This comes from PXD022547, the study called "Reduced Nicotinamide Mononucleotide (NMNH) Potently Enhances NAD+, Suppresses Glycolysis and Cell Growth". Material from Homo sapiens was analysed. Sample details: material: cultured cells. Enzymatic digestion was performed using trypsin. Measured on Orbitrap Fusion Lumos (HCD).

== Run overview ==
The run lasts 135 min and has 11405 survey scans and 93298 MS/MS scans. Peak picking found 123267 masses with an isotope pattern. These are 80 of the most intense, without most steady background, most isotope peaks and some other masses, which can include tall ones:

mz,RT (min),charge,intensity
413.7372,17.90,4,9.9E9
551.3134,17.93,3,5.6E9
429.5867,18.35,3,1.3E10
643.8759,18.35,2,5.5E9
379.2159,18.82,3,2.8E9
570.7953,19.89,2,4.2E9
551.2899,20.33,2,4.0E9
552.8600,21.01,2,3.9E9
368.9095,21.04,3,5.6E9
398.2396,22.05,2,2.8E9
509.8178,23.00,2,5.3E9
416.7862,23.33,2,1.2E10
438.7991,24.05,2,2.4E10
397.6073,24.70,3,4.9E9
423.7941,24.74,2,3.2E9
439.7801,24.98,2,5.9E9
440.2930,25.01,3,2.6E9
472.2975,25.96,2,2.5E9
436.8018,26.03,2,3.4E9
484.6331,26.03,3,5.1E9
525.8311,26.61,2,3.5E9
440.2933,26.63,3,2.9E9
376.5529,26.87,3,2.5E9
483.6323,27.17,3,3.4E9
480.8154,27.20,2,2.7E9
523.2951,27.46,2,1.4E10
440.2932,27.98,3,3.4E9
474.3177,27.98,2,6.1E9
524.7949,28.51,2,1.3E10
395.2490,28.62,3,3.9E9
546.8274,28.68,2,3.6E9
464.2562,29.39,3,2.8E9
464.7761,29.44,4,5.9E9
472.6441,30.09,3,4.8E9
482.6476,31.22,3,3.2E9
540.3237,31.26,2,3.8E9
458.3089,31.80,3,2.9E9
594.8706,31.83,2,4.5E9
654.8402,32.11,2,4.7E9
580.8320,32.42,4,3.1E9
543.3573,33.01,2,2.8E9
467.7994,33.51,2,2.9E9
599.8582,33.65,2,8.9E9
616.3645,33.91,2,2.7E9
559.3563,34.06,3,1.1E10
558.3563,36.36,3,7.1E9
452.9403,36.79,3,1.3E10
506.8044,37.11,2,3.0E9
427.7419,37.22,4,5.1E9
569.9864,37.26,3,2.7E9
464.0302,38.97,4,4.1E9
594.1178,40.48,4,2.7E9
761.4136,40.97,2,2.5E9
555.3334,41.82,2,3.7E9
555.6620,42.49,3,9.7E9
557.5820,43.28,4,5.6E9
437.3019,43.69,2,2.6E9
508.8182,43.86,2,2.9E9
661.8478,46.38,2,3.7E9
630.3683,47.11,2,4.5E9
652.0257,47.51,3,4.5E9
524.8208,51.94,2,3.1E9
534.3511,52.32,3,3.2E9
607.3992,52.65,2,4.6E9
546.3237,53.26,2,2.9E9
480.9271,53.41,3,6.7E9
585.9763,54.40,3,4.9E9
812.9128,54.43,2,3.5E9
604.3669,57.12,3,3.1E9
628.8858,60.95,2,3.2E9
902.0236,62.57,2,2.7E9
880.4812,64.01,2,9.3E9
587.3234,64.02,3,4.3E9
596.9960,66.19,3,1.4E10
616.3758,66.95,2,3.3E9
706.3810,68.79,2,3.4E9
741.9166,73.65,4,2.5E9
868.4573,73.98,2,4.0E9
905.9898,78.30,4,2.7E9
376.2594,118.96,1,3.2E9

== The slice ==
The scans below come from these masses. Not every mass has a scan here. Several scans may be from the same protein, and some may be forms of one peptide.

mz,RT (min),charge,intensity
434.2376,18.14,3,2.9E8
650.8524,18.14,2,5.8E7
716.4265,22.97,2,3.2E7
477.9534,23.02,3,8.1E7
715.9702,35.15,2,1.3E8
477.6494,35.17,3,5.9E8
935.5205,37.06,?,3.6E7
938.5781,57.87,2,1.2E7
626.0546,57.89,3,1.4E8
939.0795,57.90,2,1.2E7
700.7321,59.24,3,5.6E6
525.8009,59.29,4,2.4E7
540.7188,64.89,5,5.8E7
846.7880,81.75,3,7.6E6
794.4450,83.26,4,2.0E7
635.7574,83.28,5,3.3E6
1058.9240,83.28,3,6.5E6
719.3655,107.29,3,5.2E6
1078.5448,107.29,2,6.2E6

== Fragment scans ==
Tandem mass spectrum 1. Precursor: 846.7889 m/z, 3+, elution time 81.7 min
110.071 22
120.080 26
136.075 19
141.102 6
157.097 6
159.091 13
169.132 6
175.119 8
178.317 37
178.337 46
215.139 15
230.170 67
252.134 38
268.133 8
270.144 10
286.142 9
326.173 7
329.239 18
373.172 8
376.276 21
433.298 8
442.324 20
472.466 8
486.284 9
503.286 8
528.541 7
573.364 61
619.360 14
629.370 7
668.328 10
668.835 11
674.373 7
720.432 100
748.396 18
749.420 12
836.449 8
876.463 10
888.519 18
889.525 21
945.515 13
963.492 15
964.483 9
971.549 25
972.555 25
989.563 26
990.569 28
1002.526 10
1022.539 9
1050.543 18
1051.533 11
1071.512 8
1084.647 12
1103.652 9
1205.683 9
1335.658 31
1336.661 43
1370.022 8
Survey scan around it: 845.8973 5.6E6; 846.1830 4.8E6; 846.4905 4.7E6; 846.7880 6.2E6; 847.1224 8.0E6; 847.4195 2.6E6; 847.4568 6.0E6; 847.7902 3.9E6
Suggested sequence: (+229.16)-VLMFPATLTPSTSSQEK(+229.16)ADG (99%)
Protein: Aftiphilin (AFTPH, Q6ULP2)
Assigned peaks:
ion	m/z
y4	619.36
y5 +E	748.40
y6 +Q	876.46
y7 +S	963.49
y11	1335.66
y11^2	668.33
b1 +(+229.16)-V	329.24
b2 +L	442.32
b3 +M	573.36
b4 +F	720.43
b6 +PA	888.52
b7 +T	989.56
b7-18	971.55
b8-18	1084.65
internal PAT-18	252.13
internal PAT	270.14
internal TPS	286.14
internal PSTS	373.17
imm F	120.08
whole tag	230.17
y11^2 iso1	668.84
b7-18 iso1	972.56
b7 iso1	990.57
y11 iso1	1336.66

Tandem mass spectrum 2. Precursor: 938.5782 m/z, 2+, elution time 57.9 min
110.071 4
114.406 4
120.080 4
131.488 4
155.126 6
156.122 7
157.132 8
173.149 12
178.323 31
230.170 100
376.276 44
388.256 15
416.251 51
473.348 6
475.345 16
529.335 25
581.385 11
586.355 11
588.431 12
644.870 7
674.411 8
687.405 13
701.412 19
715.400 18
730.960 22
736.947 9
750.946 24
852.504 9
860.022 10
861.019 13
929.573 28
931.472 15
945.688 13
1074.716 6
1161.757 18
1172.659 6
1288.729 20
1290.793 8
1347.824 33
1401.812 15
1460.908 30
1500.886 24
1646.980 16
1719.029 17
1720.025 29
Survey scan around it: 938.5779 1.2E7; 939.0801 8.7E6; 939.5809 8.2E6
Suggested sequence: (+229.16)-WLGESEK(+229.16)LVK(+229.16) (99%)
Protein: Vacuolar protein sorting-associated protein 4A (VPS4A, Q9UN37) (or a close relative)
Assigned peaks:
ion	m/z
y1 +K(+229.16)	376.28
y2 +V	475.35
y3 +L	588.43
y4 +K(+229.16)	945.69
y6 +SE	1161.76
y6^2	581.39
y7 +E	1290.79
y8 +G	1347.82
y8^2	674.41
y9 +L	1460.91
y9^2	730.96
b1 +(+229.16)-W	416.25
b2 +L	529.34
b3 +G	586.36
b4 +E	715.40
b6 +SE	931.47
b7 +K(+229.16)	1288.73
b7^2	644.87
b8 +L	1401.81
b8^2	701.41
b9 +V	1500.89
b9^2	750.95
a1	388.26
a4	687.41
parent-18^2	929.57
whole tag	230.17

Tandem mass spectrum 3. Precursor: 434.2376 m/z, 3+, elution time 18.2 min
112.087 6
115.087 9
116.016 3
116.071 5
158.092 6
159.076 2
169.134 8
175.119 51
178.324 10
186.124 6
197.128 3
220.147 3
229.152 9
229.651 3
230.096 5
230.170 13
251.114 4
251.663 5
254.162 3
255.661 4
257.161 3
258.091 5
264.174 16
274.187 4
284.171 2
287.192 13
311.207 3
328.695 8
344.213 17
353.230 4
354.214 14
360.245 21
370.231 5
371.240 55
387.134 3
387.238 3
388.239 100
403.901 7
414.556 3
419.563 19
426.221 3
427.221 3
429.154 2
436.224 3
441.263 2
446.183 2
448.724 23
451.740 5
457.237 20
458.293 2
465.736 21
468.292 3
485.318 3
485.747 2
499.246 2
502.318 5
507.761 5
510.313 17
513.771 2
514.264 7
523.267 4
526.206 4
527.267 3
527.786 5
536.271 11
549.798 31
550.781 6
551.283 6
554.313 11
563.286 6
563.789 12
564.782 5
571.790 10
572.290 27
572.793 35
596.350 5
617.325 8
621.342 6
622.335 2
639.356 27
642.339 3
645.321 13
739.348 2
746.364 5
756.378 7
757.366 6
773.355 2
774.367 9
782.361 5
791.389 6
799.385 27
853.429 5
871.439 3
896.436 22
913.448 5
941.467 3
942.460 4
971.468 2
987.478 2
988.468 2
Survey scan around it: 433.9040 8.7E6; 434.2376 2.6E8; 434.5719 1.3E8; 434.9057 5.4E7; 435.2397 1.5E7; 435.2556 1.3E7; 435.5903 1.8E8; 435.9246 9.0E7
Suggested sequence: (+229.16)-GTPC(+57.02)ERPVR (99%)
Protein: Choline-phosphate cytidylyltransferase A (PCYT1A, P49585)
Assigned peaks:
ion	m/z
y1 +R	175.12
y2 +V	274.19
y3 +P	371.24
y3^2	186.12
y4^2 +R	264.17
y5^2 +E	328.70
y7^2 +PC(+57.02)	457.24
y8^2 +T	507.76
b1 +(+229.16)-G	287.19
b2 +T	388.24
b4 +PC(+57.02)	645.32
b5 +E	774.37
b6^2 +R	465.74
b7^2 +P	514.26
y1-17	158.09
y2-17	257.16
y3-18	353.23
y3-17	354.21
y4-17	510.31
y4-17^2	255.66
y5-17	639.36
y6-17	799.39
y7-17	896.44
y7-17^2	448.72
y8-17^2	499.25
b2-18	370.23
b6-17	913.45
a2	360.25
a4	617.33
internal PV-28	169.13
internal PV	197.13
internal PC(+57.02)-28	230.10
internal RP	254.16
internal PC(+57.02)	258.09
internal PC(+57.02)E	387.13
internal C(+57.02)ER	446.18
imm R-17	112.09
whole tag	230.17

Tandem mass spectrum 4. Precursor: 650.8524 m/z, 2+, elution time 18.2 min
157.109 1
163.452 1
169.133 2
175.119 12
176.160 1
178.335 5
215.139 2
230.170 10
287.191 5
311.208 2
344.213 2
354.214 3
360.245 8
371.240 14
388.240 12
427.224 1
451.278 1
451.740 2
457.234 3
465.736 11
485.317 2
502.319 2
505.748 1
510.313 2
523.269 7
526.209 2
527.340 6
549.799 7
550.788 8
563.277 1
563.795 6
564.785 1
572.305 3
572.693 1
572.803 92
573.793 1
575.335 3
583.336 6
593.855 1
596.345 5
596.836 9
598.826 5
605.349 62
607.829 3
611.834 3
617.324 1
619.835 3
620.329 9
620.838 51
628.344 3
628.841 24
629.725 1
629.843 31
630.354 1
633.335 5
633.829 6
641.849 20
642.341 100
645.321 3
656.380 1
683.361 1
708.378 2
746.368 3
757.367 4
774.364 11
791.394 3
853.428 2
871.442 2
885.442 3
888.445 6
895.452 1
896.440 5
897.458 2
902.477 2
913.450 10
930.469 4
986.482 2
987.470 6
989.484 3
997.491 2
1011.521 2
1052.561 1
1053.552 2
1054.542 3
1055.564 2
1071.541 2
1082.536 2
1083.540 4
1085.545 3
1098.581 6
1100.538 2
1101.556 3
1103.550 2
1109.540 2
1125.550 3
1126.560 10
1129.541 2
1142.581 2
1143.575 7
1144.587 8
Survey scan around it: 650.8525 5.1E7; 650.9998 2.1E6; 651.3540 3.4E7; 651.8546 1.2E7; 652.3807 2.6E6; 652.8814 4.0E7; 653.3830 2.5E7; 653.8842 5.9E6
The same neutral mass as scan 3, at another charge and at about the same time. The peaks in common include that scan's b1, b2, b4, b5, b6^2, y1, y3 and y7^2.
Suggested sequence: (+229.16)-GTPC(+57.02)ERPVR (99%)
Protein: Choline-phosphate cytidylyltransferase A (PCYT1A, P49585)
Assigned peaks:
ion	m/z
y1 +R	175.12
y3 +PV	371.24
y4 +R	527.34
y5 +E	656.38
y7^2 +PC(+57.02)	457.23
b1 +(+229.16)-G	287.19
b2 +T	388.24
b4 +PC(+57.02)	645.32
b5 +E	774.36
b6 +R	930.47
b6^2	465.74
b8^2 +PV	563.80
y1-18	157.11
y3-17	354.21
y4-17	510.31
y7-18	895.45
y7-17	896.44
y8-17	997.49
b7-17^2	505.75
a2	360.25
a4	617.32
a5	746.37
parent-18^2	641.85
parent-17^2	642.34
whole tag	230.17

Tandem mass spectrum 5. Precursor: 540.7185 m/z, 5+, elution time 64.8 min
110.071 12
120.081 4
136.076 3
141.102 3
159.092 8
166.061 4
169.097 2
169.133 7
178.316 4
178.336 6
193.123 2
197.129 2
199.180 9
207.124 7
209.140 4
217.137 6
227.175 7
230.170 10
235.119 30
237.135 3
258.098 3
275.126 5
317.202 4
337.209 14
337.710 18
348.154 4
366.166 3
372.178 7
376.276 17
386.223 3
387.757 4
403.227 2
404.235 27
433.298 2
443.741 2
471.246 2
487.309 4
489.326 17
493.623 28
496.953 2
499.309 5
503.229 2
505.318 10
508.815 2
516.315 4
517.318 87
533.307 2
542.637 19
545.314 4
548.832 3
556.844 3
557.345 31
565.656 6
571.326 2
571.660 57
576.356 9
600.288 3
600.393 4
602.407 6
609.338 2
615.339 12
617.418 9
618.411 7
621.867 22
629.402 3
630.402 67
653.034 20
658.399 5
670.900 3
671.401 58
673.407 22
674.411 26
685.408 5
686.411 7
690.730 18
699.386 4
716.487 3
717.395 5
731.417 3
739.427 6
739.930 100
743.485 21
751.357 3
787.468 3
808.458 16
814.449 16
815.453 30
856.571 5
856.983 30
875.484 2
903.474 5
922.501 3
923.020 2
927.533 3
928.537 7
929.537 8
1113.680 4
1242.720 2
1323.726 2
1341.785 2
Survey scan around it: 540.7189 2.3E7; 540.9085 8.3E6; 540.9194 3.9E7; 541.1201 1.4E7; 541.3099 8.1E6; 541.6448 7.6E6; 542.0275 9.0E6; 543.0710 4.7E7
Suggested sequence: (+229.16)-SSLIILMPHHVEPLERLEK(+229.16) (99%)
Protein: Serpin H1 (SERPINH1, P50454)
Assigned peaks:
ion	m/z
y1 +K(+229.16)	376.28
y2 +E	505.32
y4^2 +RL	387.76
y6^2 +LE	508.82
y7 +P	1113.68
y7^2	557.35
y8 +E	1242.72
y8^2	621.87
y9 +V	1341.79
y9^2	671.40
y10^2 +H	739.93
y10^3	493.62
y11^2 +H	808.46
y12^2 +P	856.98
y12^3	571.66
y13^2 +M	922.50
y13^3	615.34
y14^3 +L	653.03
y15^3 +I	690.73
b1 +(+229.16)-S	317.20
b2 +S	404.24
b3 +L	517.32
b4 +I	630.40
b5 +I	743.49
b6 +L	856.57
y2-18	487.31
y3-18	600.39
y7-17^2	548.83
y10-17^2	731.42
b2-18	386.22
b3-18	499.31
a3	489.33
a4	602.41
internal LI-28	199.18
internal PH-28	207.12
internal HV-28	209.14
internal LI	227.18
internal PH	235.12
internal HV	237.14
internal HH	275.13
internal PHH	372.18
internal PHHV	471.25
internal PHHVE	600.29
imm H	110.07
whole tag	230.17

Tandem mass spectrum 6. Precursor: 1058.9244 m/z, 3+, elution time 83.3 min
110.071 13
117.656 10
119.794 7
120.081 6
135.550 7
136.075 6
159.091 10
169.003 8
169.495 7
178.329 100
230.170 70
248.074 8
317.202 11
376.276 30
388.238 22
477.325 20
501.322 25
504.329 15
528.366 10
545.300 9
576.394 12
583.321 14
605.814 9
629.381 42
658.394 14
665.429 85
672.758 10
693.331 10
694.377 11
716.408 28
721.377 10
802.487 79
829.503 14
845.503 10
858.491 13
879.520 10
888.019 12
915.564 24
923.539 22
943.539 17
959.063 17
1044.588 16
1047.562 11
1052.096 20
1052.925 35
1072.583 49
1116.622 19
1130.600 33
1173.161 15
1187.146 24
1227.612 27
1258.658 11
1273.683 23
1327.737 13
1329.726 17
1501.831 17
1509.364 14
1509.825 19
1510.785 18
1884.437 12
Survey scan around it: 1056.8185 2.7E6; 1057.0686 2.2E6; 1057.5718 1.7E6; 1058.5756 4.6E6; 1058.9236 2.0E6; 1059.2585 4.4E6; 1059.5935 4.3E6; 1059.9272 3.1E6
Suggested sequence: (+229.16)-SALQSINEWAAQTTDGK(+229.16)LPEVTK(+229.16) (99%)
Protein: Serpin H1 (SERPINH1, P50454)
Assigned peaks:
ion	m/z
y1 +K(+229.16)	376.28
y2 +T	477.33
y3 +V	576.39
y5 +PE	802.49
y6 +L	915.56
y8^2 +GK(+229.16)	665.43
y12^2	888.02
y13^2 +A	923.54
y14^2 +A	959.06
y15^2 +W	1052.10
y16^2 +E	1116.62
y19^2 +SIN	1273.68
b1 +(+229.16)-S	317.20
b2 +A	388.24
b3 +L	501.32
b4 +Q	629.38
b5 +S	716.41
b6 +I	829.50
b7 +N	943.54
b8 +E	1072.58
b9 +W	1258.66
b17^2	1130.60
b18^2 +L	1187.15
b12-18	1510.79
a8	1044.59
parent-18^3	1052.93
imm W	159.09
whole tag	230.17

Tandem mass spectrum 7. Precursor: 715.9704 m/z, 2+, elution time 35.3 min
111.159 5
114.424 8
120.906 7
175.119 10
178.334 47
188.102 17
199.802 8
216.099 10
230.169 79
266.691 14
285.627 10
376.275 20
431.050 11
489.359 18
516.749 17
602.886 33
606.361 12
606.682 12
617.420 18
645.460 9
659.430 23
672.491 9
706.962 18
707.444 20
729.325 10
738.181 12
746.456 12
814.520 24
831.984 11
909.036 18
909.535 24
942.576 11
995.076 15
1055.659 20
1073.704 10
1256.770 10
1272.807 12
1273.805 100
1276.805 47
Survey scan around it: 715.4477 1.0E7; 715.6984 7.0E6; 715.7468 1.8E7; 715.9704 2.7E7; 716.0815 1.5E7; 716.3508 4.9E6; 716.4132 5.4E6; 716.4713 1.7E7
Suggested sequence: LLTK(+229.16)EQLK(+229.16) (99%)
Protein: Serpin H1 (SERPINH1, P50454)
Assigned peaks:
ion	m/z
y1 +K(+229.16)	376.28
y2 +L	489.36
y3 +Q	617.42
y4 +E	746.46
y6^2 +TK(+229.16)	602.89
y7^2 +L	659.43
b5	814.52
b6 +Q	942.58
b7 +L	1055.66
parent-18^2	706.96
parent-17^2	707.44
whole tag	230.17

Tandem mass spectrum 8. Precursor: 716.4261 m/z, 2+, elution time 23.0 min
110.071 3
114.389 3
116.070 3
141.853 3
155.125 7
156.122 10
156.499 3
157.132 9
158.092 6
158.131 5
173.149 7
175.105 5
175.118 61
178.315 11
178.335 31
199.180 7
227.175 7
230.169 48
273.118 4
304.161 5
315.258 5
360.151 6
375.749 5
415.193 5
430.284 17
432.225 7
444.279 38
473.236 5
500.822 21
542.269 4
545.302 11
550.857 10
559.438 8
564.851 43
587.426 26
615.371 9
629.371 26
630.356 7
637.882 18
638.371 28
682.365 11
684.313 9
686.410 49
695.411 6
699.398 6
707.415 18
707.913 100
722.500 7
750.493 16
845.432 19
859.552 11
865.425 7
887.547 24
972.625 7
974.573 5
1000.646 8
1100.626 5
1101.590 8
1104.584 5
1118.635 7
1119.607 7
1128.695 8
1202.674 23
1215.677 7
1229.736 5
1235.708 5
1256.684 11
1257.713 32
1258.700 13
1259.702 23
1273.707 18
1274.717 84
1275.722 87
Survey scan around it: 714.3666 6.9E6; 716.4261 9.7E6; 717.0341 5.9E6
Suggested sequence: (+229.16)-K(+229.16)YHLQER (99%)
Protein: Choline-phosphate cytidylyltransferase A (PCYT1A, P49585)
Assigned peaks:
ion	m/z
y1 +R	175.12
y2 +E	304.16
y3 +Q	432.23
y4 +L	545.30
y5 +H	682.37
y6 +Y	845.43
b1 +(+229.16)-K(+229.16)	587.43
b2 +Y	750.49
b3 +H	887.55
b4 +L	1000.65
b4^2	500.82
b5 +Q	1128.70
b5^2	564.85
b6 +E	1257.71
b6^2	629.37
y1-17	158.09
y3-17	415.19
a1	559.44
a2	722.50
a3	859.55
a6	1229.74
parent-18^2	707.42
parent-17^2	707.91
internal YHLQ	542.27
imm H	110.07
whole tag	230.17

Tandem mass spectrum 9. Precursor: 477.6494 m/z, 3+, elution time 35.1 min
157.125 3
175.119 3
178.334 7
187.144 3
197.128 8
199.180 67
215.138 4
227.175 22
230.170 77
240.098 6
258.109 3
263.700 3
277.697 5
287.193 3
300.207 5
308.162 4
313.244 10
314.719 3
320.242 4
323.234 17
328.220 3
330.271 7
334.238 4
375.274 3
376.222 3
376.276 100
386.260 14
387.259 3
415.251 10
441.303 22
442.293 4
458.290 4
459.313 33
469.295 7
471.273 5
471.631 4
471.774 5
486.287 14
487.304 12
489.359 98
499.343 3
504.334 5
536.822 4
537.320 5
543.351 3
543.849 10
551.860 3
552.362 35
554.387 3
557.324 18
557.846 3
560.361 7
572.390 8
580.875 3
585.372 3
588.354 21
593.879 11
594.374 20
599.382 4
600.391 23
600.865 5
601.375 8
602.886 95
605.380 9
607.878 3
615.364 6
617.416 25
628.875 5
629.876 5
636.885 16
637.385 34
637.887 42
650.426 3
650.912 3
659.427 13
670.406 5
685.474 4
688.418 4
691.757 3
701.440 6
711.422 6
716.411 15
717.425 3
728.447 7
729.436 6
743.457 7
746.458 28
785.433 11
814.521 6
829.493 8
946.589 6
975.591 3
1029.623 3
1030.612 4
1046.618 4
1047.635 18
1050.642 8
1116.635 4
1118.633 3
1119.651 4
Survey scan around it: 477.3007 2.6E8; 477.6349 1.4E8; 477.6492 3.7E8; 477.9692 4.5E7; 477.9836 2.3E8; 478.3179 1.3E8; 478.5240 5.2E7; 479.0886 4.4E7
The same neutral mass as scan 7, in a different charge state and at about the same time. Shared peaks include scan 7's b5, y1, y2, y3, y4, y6^2 and y7^2.
Suggested sequence: LLTK(+229.16)EQLK(+229.16) (99%)
Protein: Serpin H1 (SERPINH1, P50454)
Assigned peaks:
ion	m/z
y1 +K(+229.16)	376.28
y2 +L	489.36
y3 +Q	617.42
y4 +E	746.46
y5^2 +K(+229.16)	552.36
y6^2 +T	602.89
y7^2 +L	659.43
b2 +LL	227.18
b3 +T	328.22
b4 +K(+229.16)	685.47
b5 +E	814.52
y3-17	600.39
y4-18	728.45
y4-17	729.44
y5-18^2	543.35
y5-17^2	543.85
y6-18^2	593.88
y6-17^2	594.37
y7-18^2	650.43
y7-17^2	650.91
b4-18^2	334.24
a2	199.18
internal LT-28	187.14
internal LT-18	197.13
internal LT	215.14
internal EQ-18	240.10
internal EQ	258.11
internal TK(+229.16)-18	441.30
internal TK(+229.16)	459.31
internal K(+229.16)E-18	469.30
internal K(+229.16)E	487.30
internal TK(+229.16)E	588.35
internal K(+229.16)EQ	615.36
internal LTK(+229.16)E	701.44
internal TK(+229.16)EQ	716.41
whole tag	230.17

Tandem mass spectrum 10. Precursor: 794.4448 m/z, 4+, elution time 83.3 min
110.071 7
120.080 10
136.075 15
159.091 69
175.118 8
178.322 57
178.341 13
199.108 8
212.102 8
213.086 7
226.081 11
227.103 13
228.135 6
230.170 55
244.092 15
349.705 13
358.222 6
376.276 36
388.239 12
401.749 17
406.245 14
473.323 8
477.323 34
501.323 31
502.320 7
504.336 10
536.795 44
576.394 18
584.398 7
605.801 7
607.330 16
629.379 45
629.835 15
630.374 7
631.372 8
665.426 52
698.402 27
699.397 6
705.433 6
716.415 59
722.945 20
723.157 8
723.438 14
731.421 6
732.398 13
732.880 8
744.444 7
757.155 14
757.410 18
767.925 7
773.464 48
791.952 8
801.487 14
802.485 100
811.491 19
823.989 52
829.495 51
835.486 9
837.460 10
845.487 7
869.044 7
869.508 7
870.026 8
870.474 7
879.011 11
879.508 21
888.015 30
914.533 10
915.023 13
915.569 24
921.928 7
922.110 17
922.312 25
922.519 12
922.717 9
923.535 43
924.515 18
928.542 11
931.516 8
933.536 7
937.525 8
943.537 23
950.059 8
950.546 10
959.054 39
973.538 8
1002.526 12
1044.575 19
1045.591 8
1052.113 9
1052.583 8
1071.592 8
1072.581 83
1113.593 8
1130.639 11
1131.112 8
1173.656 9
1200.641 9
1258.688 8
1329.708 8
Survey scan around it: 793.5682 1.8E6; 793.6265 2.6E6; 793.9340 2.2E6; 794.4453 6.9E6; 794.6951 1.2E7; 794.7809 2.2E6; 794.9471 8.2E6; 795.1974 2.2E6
Same neutral mass as scan 6, at another charge and at about the same time. The peaks in common include that scan's y2, y3, y5, y6, y8^2, y12^2, y13^2 and y14^2.
Suggested sequence: (+229.16)-SALQSINEWAAQTTDGK(+229.16)LPEVTK(+229.16) (99%)
Protein: Serpin H1 (SERPINH1, P50454)
Assigned peaks:
ion	m/z
y1 +K(+229.16)	376.28
y2 +T	477.32
y3 +V	576.39
y4 +E	705.43
y5 +P	802.49
y5^2	401.75
y6 +L	915.57
y8^2 +GK(+229.16)	665.43
y9^2 +D	722.95
y10^2 +T	773.46
y11^2 +T	823.99
y12^2 +Q	888.02
y13^2 +A	923.54
y14^2 +A	959.05
b2 +(+229.16)-SA	388.24
b3 +L	501.32
b4 +Q	629.38
b5 +S	716.42
b6 +I	829.50
b7 +N	943.54
b8 +E	1072.58
b10 +WA	1329.71
y12-18^2	879.01
y12-17^2	879.51
y13-18^2	914.53
y13-17^2	915.02
y14-18^2	950.06
y14-17^2	950.55
b5-18	698.40
b6-18	811.49
a3	473.32
internal PE-28	199.11
internal NE-18	226.08
internal PE	227.10
internal IN	228.14
internal NE	244.09
imm W	159.09
whole tag	230.17

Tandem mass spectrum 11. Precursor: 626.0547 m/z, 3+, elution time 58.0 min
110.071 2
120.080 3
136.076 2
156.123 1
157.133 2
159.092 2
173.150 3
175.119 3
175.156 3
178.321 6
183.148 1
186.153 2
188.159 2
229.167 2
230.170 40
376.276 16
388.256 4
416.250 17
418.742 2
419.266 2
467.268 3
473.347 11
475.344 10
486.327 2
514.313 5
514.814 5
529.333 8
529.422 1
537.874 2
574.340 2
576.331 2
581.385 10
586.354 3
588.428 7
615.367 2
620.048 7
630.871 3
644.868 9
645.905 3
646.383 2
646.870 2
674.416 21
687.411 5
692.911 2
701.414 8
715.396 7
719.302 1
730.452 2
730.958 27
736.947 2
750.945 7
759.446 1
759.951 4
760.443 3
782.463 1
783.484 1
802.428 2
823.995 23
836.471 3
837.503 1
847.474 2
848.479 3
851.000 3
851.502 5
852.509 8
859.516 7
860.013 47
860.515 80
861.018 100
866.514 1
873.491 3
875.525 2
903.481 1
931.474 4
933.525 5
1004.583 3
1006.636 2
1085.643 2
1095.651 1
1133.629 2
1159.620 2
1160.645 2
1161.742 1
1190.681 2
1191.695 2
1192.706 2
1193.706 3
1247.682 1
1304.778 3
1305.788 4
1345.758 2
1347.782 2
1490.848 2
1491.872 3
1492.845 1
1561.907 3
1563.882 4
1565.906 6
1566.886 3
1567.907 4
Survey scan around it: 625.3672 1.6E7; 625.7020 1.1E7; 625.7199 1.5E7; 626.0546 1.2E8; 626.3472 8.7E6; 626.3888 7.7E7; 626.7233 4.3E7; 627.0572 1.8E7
The same neutral mass as scan 2, in a different charge state and at about the same time. The peaks in common include scan 2's b8^2, b9^2, y1, y2, y3, y6^2, y8^2 and y9^2.
Suggested sequence: (+229.16)-WLGESEK(+229.16)LVK(+229.16) (99%)
Protein: Vacuolar protein sorting-associated protein 4A (VPS4A, Q9UN37) (or a close relative)
Assigned peaks:
ion	m/z
y1 +K(+229.16)	376.28
y2 +V	475.34
y3 +L	588.43
y4^2 +K(+229.16)	473.35
y5^2 +E	537.87
y6^2 +S	581.39
y7^2 +E	645.91
y8^2 +G	674.42
y9^2 +L	730.96
b1 +(+229.16)-W	416.25
b2 +L	529.33
b3 +G	586.35
b4 +E	715.40
b5 +S	802.43
b6 +E	931.47
b7^2 +K(+229.16)	644.87
b8^2 +L	701.41
b9^2 +V	750.95
a1	388.26
a6	903.48
parent-18^3	620.05
internal SEK(+229.16)	574.34
imm W	159.09
whole tag	230.17

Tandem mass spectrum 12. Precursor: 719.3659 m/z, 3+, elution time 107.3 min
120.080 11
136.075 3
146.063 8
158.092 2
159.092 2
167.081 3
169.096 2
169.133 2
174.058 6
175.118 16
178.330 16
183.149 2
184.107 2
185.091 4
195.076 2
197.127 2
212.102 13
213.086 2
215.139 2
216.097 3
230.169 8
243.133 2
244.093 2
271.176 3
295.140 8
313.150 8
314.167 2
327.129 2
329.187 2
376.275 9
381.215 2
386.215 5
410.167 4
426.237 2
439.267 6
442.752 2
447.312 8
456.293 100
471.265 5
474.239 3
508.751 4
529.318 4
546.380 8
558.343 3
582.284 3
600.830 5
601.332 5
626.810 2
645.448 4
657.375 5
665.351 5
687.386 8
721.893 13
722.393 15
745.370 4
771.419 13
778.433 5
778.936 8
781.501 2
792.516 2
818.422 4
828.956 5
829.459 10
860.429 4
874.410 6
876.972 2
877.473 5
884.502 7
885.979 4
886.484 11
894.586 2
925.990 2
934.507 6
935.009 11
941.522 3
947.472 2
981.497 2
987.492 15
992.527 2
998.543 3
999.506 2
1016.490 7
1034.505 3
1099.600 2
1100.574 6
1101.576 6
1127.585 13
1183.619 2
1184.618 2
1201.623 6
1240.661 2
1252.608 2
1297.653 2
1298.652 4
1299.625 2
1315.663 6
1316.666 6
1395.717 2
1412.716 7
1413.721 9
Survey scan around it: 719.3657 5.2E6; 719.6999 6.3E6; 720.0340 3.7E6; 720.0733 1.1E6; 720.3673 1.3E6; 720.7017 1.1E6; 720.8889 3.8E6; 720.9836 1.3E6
Suggested sequence: (+42.01)-MDPNTIIEALRGTMDPALR (99%)
Protein: Importin-7 (IPO7, O95373)
Assigned peaks:
ion	m/z
y1 +R	175.12
y4 +PAL	456.29
y8	860.43
y11^2 +ALR	600.83
y12^2 +E	665.35
y13^2 +I	721.89
y14^2 +I	778.43
y15^2 +T	828.96
y16^2 +N	885.98
y17^2 +P	934.51
b1 +(+42.01)-M	174.06
y1-17	158.09
y2-17	271.18
y4-17	439.27
y9-17	999.51
y11-17	1183.62
y16-18^2	876.97
y16-17^2	877.47
y17-17^2	925.99
a1	146.06
internal PNT-18	295.14
internal PNT	313.15
internal DPN	327.13
internal PNTI	426.24
y11^2 iso1	601.33
y13^2 iso1	722.39
y14^2 iso1	778.94
y17^2 iso1	935.01
y11-17 iso1	1184.62

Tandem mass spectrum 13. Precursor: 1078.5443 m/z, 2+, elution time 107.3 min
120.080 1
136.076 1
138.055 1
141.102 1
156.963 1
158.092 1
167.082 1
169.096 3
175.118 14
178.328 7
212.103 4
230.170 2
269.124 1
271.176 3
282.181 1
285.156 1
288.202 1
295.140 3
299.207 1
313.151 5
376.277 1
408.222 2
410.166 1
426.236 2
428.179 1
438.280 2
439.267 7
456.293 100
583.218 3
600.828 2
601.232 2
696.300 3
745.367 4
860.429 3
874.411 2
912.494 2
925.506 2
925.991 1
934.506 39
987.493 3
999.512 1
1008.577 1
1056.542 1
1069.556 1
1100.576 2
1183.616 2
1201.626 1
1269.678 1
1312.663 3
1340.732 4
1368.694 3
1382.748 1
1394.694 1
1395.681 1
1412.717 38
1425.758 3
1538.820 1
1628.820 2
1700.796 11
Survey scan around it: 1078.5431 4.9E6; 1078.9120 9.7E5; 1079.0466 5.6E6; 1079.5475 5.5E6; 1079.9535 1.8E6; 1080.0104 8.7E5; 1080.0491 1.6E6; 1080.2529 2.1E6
The same neutral mass as scan 12, in a different charge state and at about the same time. The peaks in common include that scan's y1, y4, y8, y11^2 and y17^2.
Suggested sequence: (+42.01)-MDPNTIIEALRGTMDPALR (90%)
Protein: Importin-7 (IPO7, O95373)
Assigned peaks:
ion	m/z
y1 +R	175.12
y2 +L	288.20
y4 +PA	456.29
y8	860.43
y11^2 +ALR	600.83
y17^2	934.51
b5	601.23
b15	1700.80
y1-17	158.09
y2-17	271.18
y4-18	438.28
y4-17	439.27
y9-17	999.51
y11-17	1183.62
y12-17	1312.66
y13-17	1425.76
y17-18^2	925.51
y17-17^2	925.99
b5-18	583.22
b6-18	696.30
internal PA-28	141.10
internal PA	169.10
internal PN	212.10
internal PAL	282.18
internal PNT-18	295.14
internal PNT	313.15
internal PNTI	426.24
internal DPNT	428.18

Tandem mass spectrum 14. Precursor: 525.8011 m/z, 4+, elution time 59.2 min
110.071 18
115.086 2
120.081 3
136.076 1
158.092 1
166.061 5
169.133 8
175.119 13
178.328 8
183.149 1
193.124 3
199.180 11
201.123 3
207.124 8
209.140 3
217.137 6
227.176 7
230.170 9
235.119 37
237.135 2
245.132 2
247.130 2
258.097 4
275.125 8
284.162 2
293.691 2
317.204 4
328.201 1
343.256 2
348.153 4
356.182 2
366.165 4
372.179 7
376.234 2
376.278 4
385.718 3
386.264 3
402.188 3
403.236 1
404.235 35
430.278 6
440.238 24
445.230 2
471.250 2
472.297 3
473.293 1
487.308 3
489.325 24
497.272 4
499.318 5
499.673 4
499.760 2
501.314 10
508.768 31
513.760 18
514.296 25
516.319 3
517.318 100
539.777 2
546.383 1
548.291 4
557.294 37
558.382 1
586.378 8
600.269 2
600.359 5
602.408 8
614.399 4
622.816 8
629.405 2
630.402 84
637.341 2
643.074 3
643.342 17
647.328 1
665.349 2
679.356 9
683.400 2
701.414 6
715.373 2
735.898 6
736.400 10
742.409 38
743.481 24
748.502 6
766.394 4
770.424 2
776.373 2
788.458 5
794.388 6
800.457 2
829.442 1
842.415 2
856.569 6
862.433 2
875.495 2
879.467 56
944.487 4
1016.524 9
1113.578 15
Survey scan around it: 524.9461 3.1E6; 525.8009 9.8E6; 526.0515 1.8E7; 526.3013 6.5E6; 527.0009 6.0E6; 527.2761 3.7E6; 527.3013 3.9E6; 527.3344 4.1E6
Relative to scan 5, this peptide measures about 599.38 Da lighter. The peaks in common include that scan's b1, b2, b3, b4, b5 and b6. Shifted by that mass, divided by the ion's charge: scan 5's y7 to 514.30 (y4 here), y8 to 643.34 (y5 here), y9 to 742.41 (y6 here), y10^2 to 440.24 (y7^2 here), y11^2 to 508.77 (y8^2 here).
Suggested sequence: (+229.16)-SSLIILMPHHVEPLER (99%)
Protein: Serpin H1 (SERPINH1, P50454)
Assigned peaks:
ion	m/z
y1 +R	175.12
y4 +PLE	514.30
y5 +E	643.34
y6 +V	742.41
y7 +H	879.47
y7^2	440.24
y8 +H	1016.52
y8^2	508.77
y9 +P	1113.58
y9^2	557.29
y10^2 +M	622.82
y11^2 +L	679.36
y12^2 +I	735.90
b1 +(+229.16)-S	317.20
b2 +S	404.24
b3 +L	517.32
b4 +I	630.40
b5 +I	743.48
b6 +L	856.57
y1-17	158.09
y4-17	497.27
y8-18^2	499.76
y9-18^2	548.29
a3	489.33
a4	602.41
internal LI-28	199.18
internal SL	201.12
internal PH-28	207.12
internal HV-28	209.14
internal LM-28	217.14
internal LI	227.18
internal PH	235.12
internal HV	237.14
internal LM	245.13
internal HH-28	247.13
internal HH	275.13
internal PHH	372.18
internal PHHV	471.25
imm H	110.07
whole tag	230.17
y12^2 iso1	736.40

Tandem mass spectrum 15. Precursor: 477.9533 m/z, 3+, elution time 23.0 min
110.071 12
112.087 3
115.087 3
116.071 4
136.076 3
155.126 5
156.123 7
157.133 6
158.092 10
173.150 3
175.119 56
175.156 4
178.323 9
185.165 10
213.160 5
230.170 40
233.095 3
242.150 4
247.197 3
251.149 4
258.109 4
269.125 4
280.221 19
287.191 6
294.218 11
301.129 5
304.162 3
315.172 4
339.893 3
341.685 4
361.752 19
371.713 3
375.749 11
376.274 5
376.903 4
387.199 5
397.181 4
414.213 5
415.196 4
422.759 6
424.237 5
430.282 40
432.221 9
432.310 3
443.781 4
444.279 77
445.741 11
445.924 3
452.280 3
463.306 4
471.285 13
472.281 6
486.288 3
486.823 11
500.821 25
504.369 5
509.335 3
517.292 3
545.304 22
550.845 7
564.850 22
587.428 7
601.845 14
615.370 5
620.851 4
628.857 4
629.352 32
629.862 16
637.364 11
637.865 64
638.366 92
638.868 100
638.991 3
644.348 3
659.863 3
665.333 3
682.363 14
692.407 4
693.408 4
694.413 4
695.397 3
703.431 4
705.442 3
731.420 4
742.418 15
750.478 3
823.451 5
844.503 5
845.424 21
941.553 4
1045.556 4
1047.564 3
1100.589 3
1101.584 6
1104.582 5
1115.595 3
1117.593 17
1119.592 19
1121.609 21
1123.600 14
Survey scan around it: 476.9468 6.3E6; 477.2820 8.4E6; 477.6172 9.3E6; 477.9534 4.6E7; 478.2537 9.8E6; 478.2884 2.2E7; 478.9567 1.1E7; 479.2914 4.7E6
The same neutral mass as scan 8, in a different charge state and at about the same time. The peaks in common include that scan's b4^2, b5^2, y1, y2, y3, y4, y5 and y6.
Suggested sequence: (+229.16)-K(+229.16)YHLQER (99%)
Protein: Choline-phosphate cytidylyltransferase A (PCYT1A, P49585)
Assigned peaks:
ion	m/z
y1 +R	175.12
y2 +E	304.16
y3 +Q	432.22
y4 +L	545.30
y5 +H	682.36
y5^2	341.69
y6 +Y	845.42
b1 +(+229.16)-K(+229.16)	587.43
b1^2	294.22
b2^2 +Y	375.75
b3^2 +H	444.28
b4^2 +L	500.82
b5^2 +Q	564.85
y1-17	158.09
y3-18	414.21
y3-17	415.20
y5-17	665.33
parent-17^3	472.28
imm H	110.07
imm R-17	112.09
imm Y	136.08
whole tag	230.17

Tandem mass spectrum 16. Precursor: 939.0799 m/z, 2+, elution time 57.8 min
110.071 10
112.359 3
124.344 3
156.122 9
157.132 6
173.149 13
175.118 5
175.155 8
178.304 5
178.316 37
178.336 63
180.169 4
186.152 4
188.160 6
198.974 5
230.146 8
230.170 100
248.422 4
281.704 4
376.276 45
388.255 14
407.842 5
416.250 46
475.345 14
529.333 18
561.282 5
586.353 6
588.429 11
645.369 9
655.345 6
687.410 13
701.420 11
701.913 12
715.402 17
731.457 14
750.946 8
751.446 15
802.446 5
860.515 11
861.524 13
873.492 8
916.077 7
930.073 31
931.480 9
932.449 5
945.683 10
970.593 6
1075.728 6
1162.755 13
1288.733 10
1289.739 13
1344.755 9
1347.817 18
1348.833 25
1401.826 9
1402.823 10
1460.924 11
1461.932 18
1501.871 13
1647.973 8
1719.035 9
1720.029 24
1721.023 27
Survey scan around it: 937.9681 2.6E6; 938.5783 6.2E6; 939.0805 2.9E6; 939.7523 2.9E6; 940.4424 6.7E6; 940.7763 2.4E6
Suggested sequence: (+229.16)-WLGESEK(+229.16)LVK(+229.16) at M+1 (99%)
Protein: Vacuolar protein sorting-associated protein 4A (VPS4A, Q9UN37) (or a close relative)
Assigned peaks:
ion	m/z
y1 +K(+229.16)	376.28
y2 +V	475.35
y3 +L	588.43
y4 +K(+229.16)	945.68
y8	1347.82
y9 +L	1460.92
b1 +(+229.16)-W	416.25
b2 +L	529.33
b3 +G	586.35
b4 +E	715.40
b6 +SE	931.48
b7 +K(+229.16)	1288.73
b8 +L	1401.83
b8^2	701.42
b9^2 +V	750.95
a1	388.26
parent-17^2	930.07
whole tag	230.17
b9^2 iso1	751.45
b7 iso1	1289.74
b8 iso1	1402.82
y9 iso1	1461.93

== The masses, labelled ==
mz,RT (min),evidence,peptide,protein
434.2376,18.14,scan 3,(+229.16)-GTPC(+57.02)ERPVR,PCYT1A
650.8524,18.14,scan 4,(+229.16)-GTPC(+57.02)ERPVR,PCYT1A
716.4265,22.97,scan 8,(+229.16)-K(+229.16)YHLQER,PCYT1A
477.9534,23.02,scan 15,(+229.16)-K(+229.16)YHLQER,PCYT1A
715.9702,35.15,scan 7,LLTK(+229.16)EQLK(+229.16),SERPINH1
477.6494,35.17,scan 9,LLTK(+229.16)EQLK(+229.16),SERPINH1
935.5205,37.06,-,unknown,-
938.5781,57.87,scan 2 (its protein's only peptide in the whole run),(+229.16)-WLGESEK(+229.16)LVK(+229.16),VPS4A (or a close relative) (rests on one peptide)
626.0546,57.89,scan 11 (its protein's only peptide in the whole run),(+229.16)-WLGESEK(+229.16)LVK(+229.16),VPS4A (or a close relative) (rests on one peptide)
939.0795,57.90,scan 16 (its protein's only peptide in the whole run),(+229.16)-WLGESEK(+229.16)LVK(+229.16) at M+1,VPS4A (or a close relative) (rests on one peptide)
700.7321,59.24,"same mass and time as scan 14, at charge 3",(+229.16)-SSLIILMPHHVEPLER,SERPINH1
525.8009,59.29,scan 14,(+229.16)-SSLIILMPHHVEPLER,SERPINH1
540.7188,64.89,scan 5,(+229.16)-SSLIILMPHHVEPLERLEK(+229.16),SERPINH1
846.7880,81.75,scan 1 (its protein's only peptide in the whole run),(+229.16)-VLMFPATLTPSTSSQEK(+229.16)ADG,AFTPH (rests on one peptide)
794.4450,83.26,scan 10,(+229.16)-SALQSINEWAAQTTDGK(+229.16)LPEVTK(+229.16),SERPINH1
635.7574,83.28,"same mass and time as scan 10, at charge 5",(+229.16)-SALQSINEWAAQTTDGK(+229.16)LPEVTK(+229.16),SERPINH1
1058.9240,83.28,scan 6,(+229.16)-SALQSINEWAAQTTDGK(+229.16)LPEVTK(+229.16),SERPINH1
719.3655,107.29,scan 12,(+42.01)-MDPNTIIEALRGTMDPALR,IPO7
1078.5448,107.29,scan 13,(+42.01)-MDPNTIIEALRGTMDPALR,IPO7

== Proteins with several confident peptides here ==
- Scans 3, 4, 8 and 15: 2 peptides of Choline-phosphate cytidylyltransferase A (PCYT1A, P49585). These scans cover residues 70-78 and 239-245 of its 367 residues.
- Scans 5, 6, 7, 9, 10 and 14: 4 peptides of Serpin H1 (SERPINH1, P50454). These scans cover residues 168-190 and 265-291 of its 418 residues.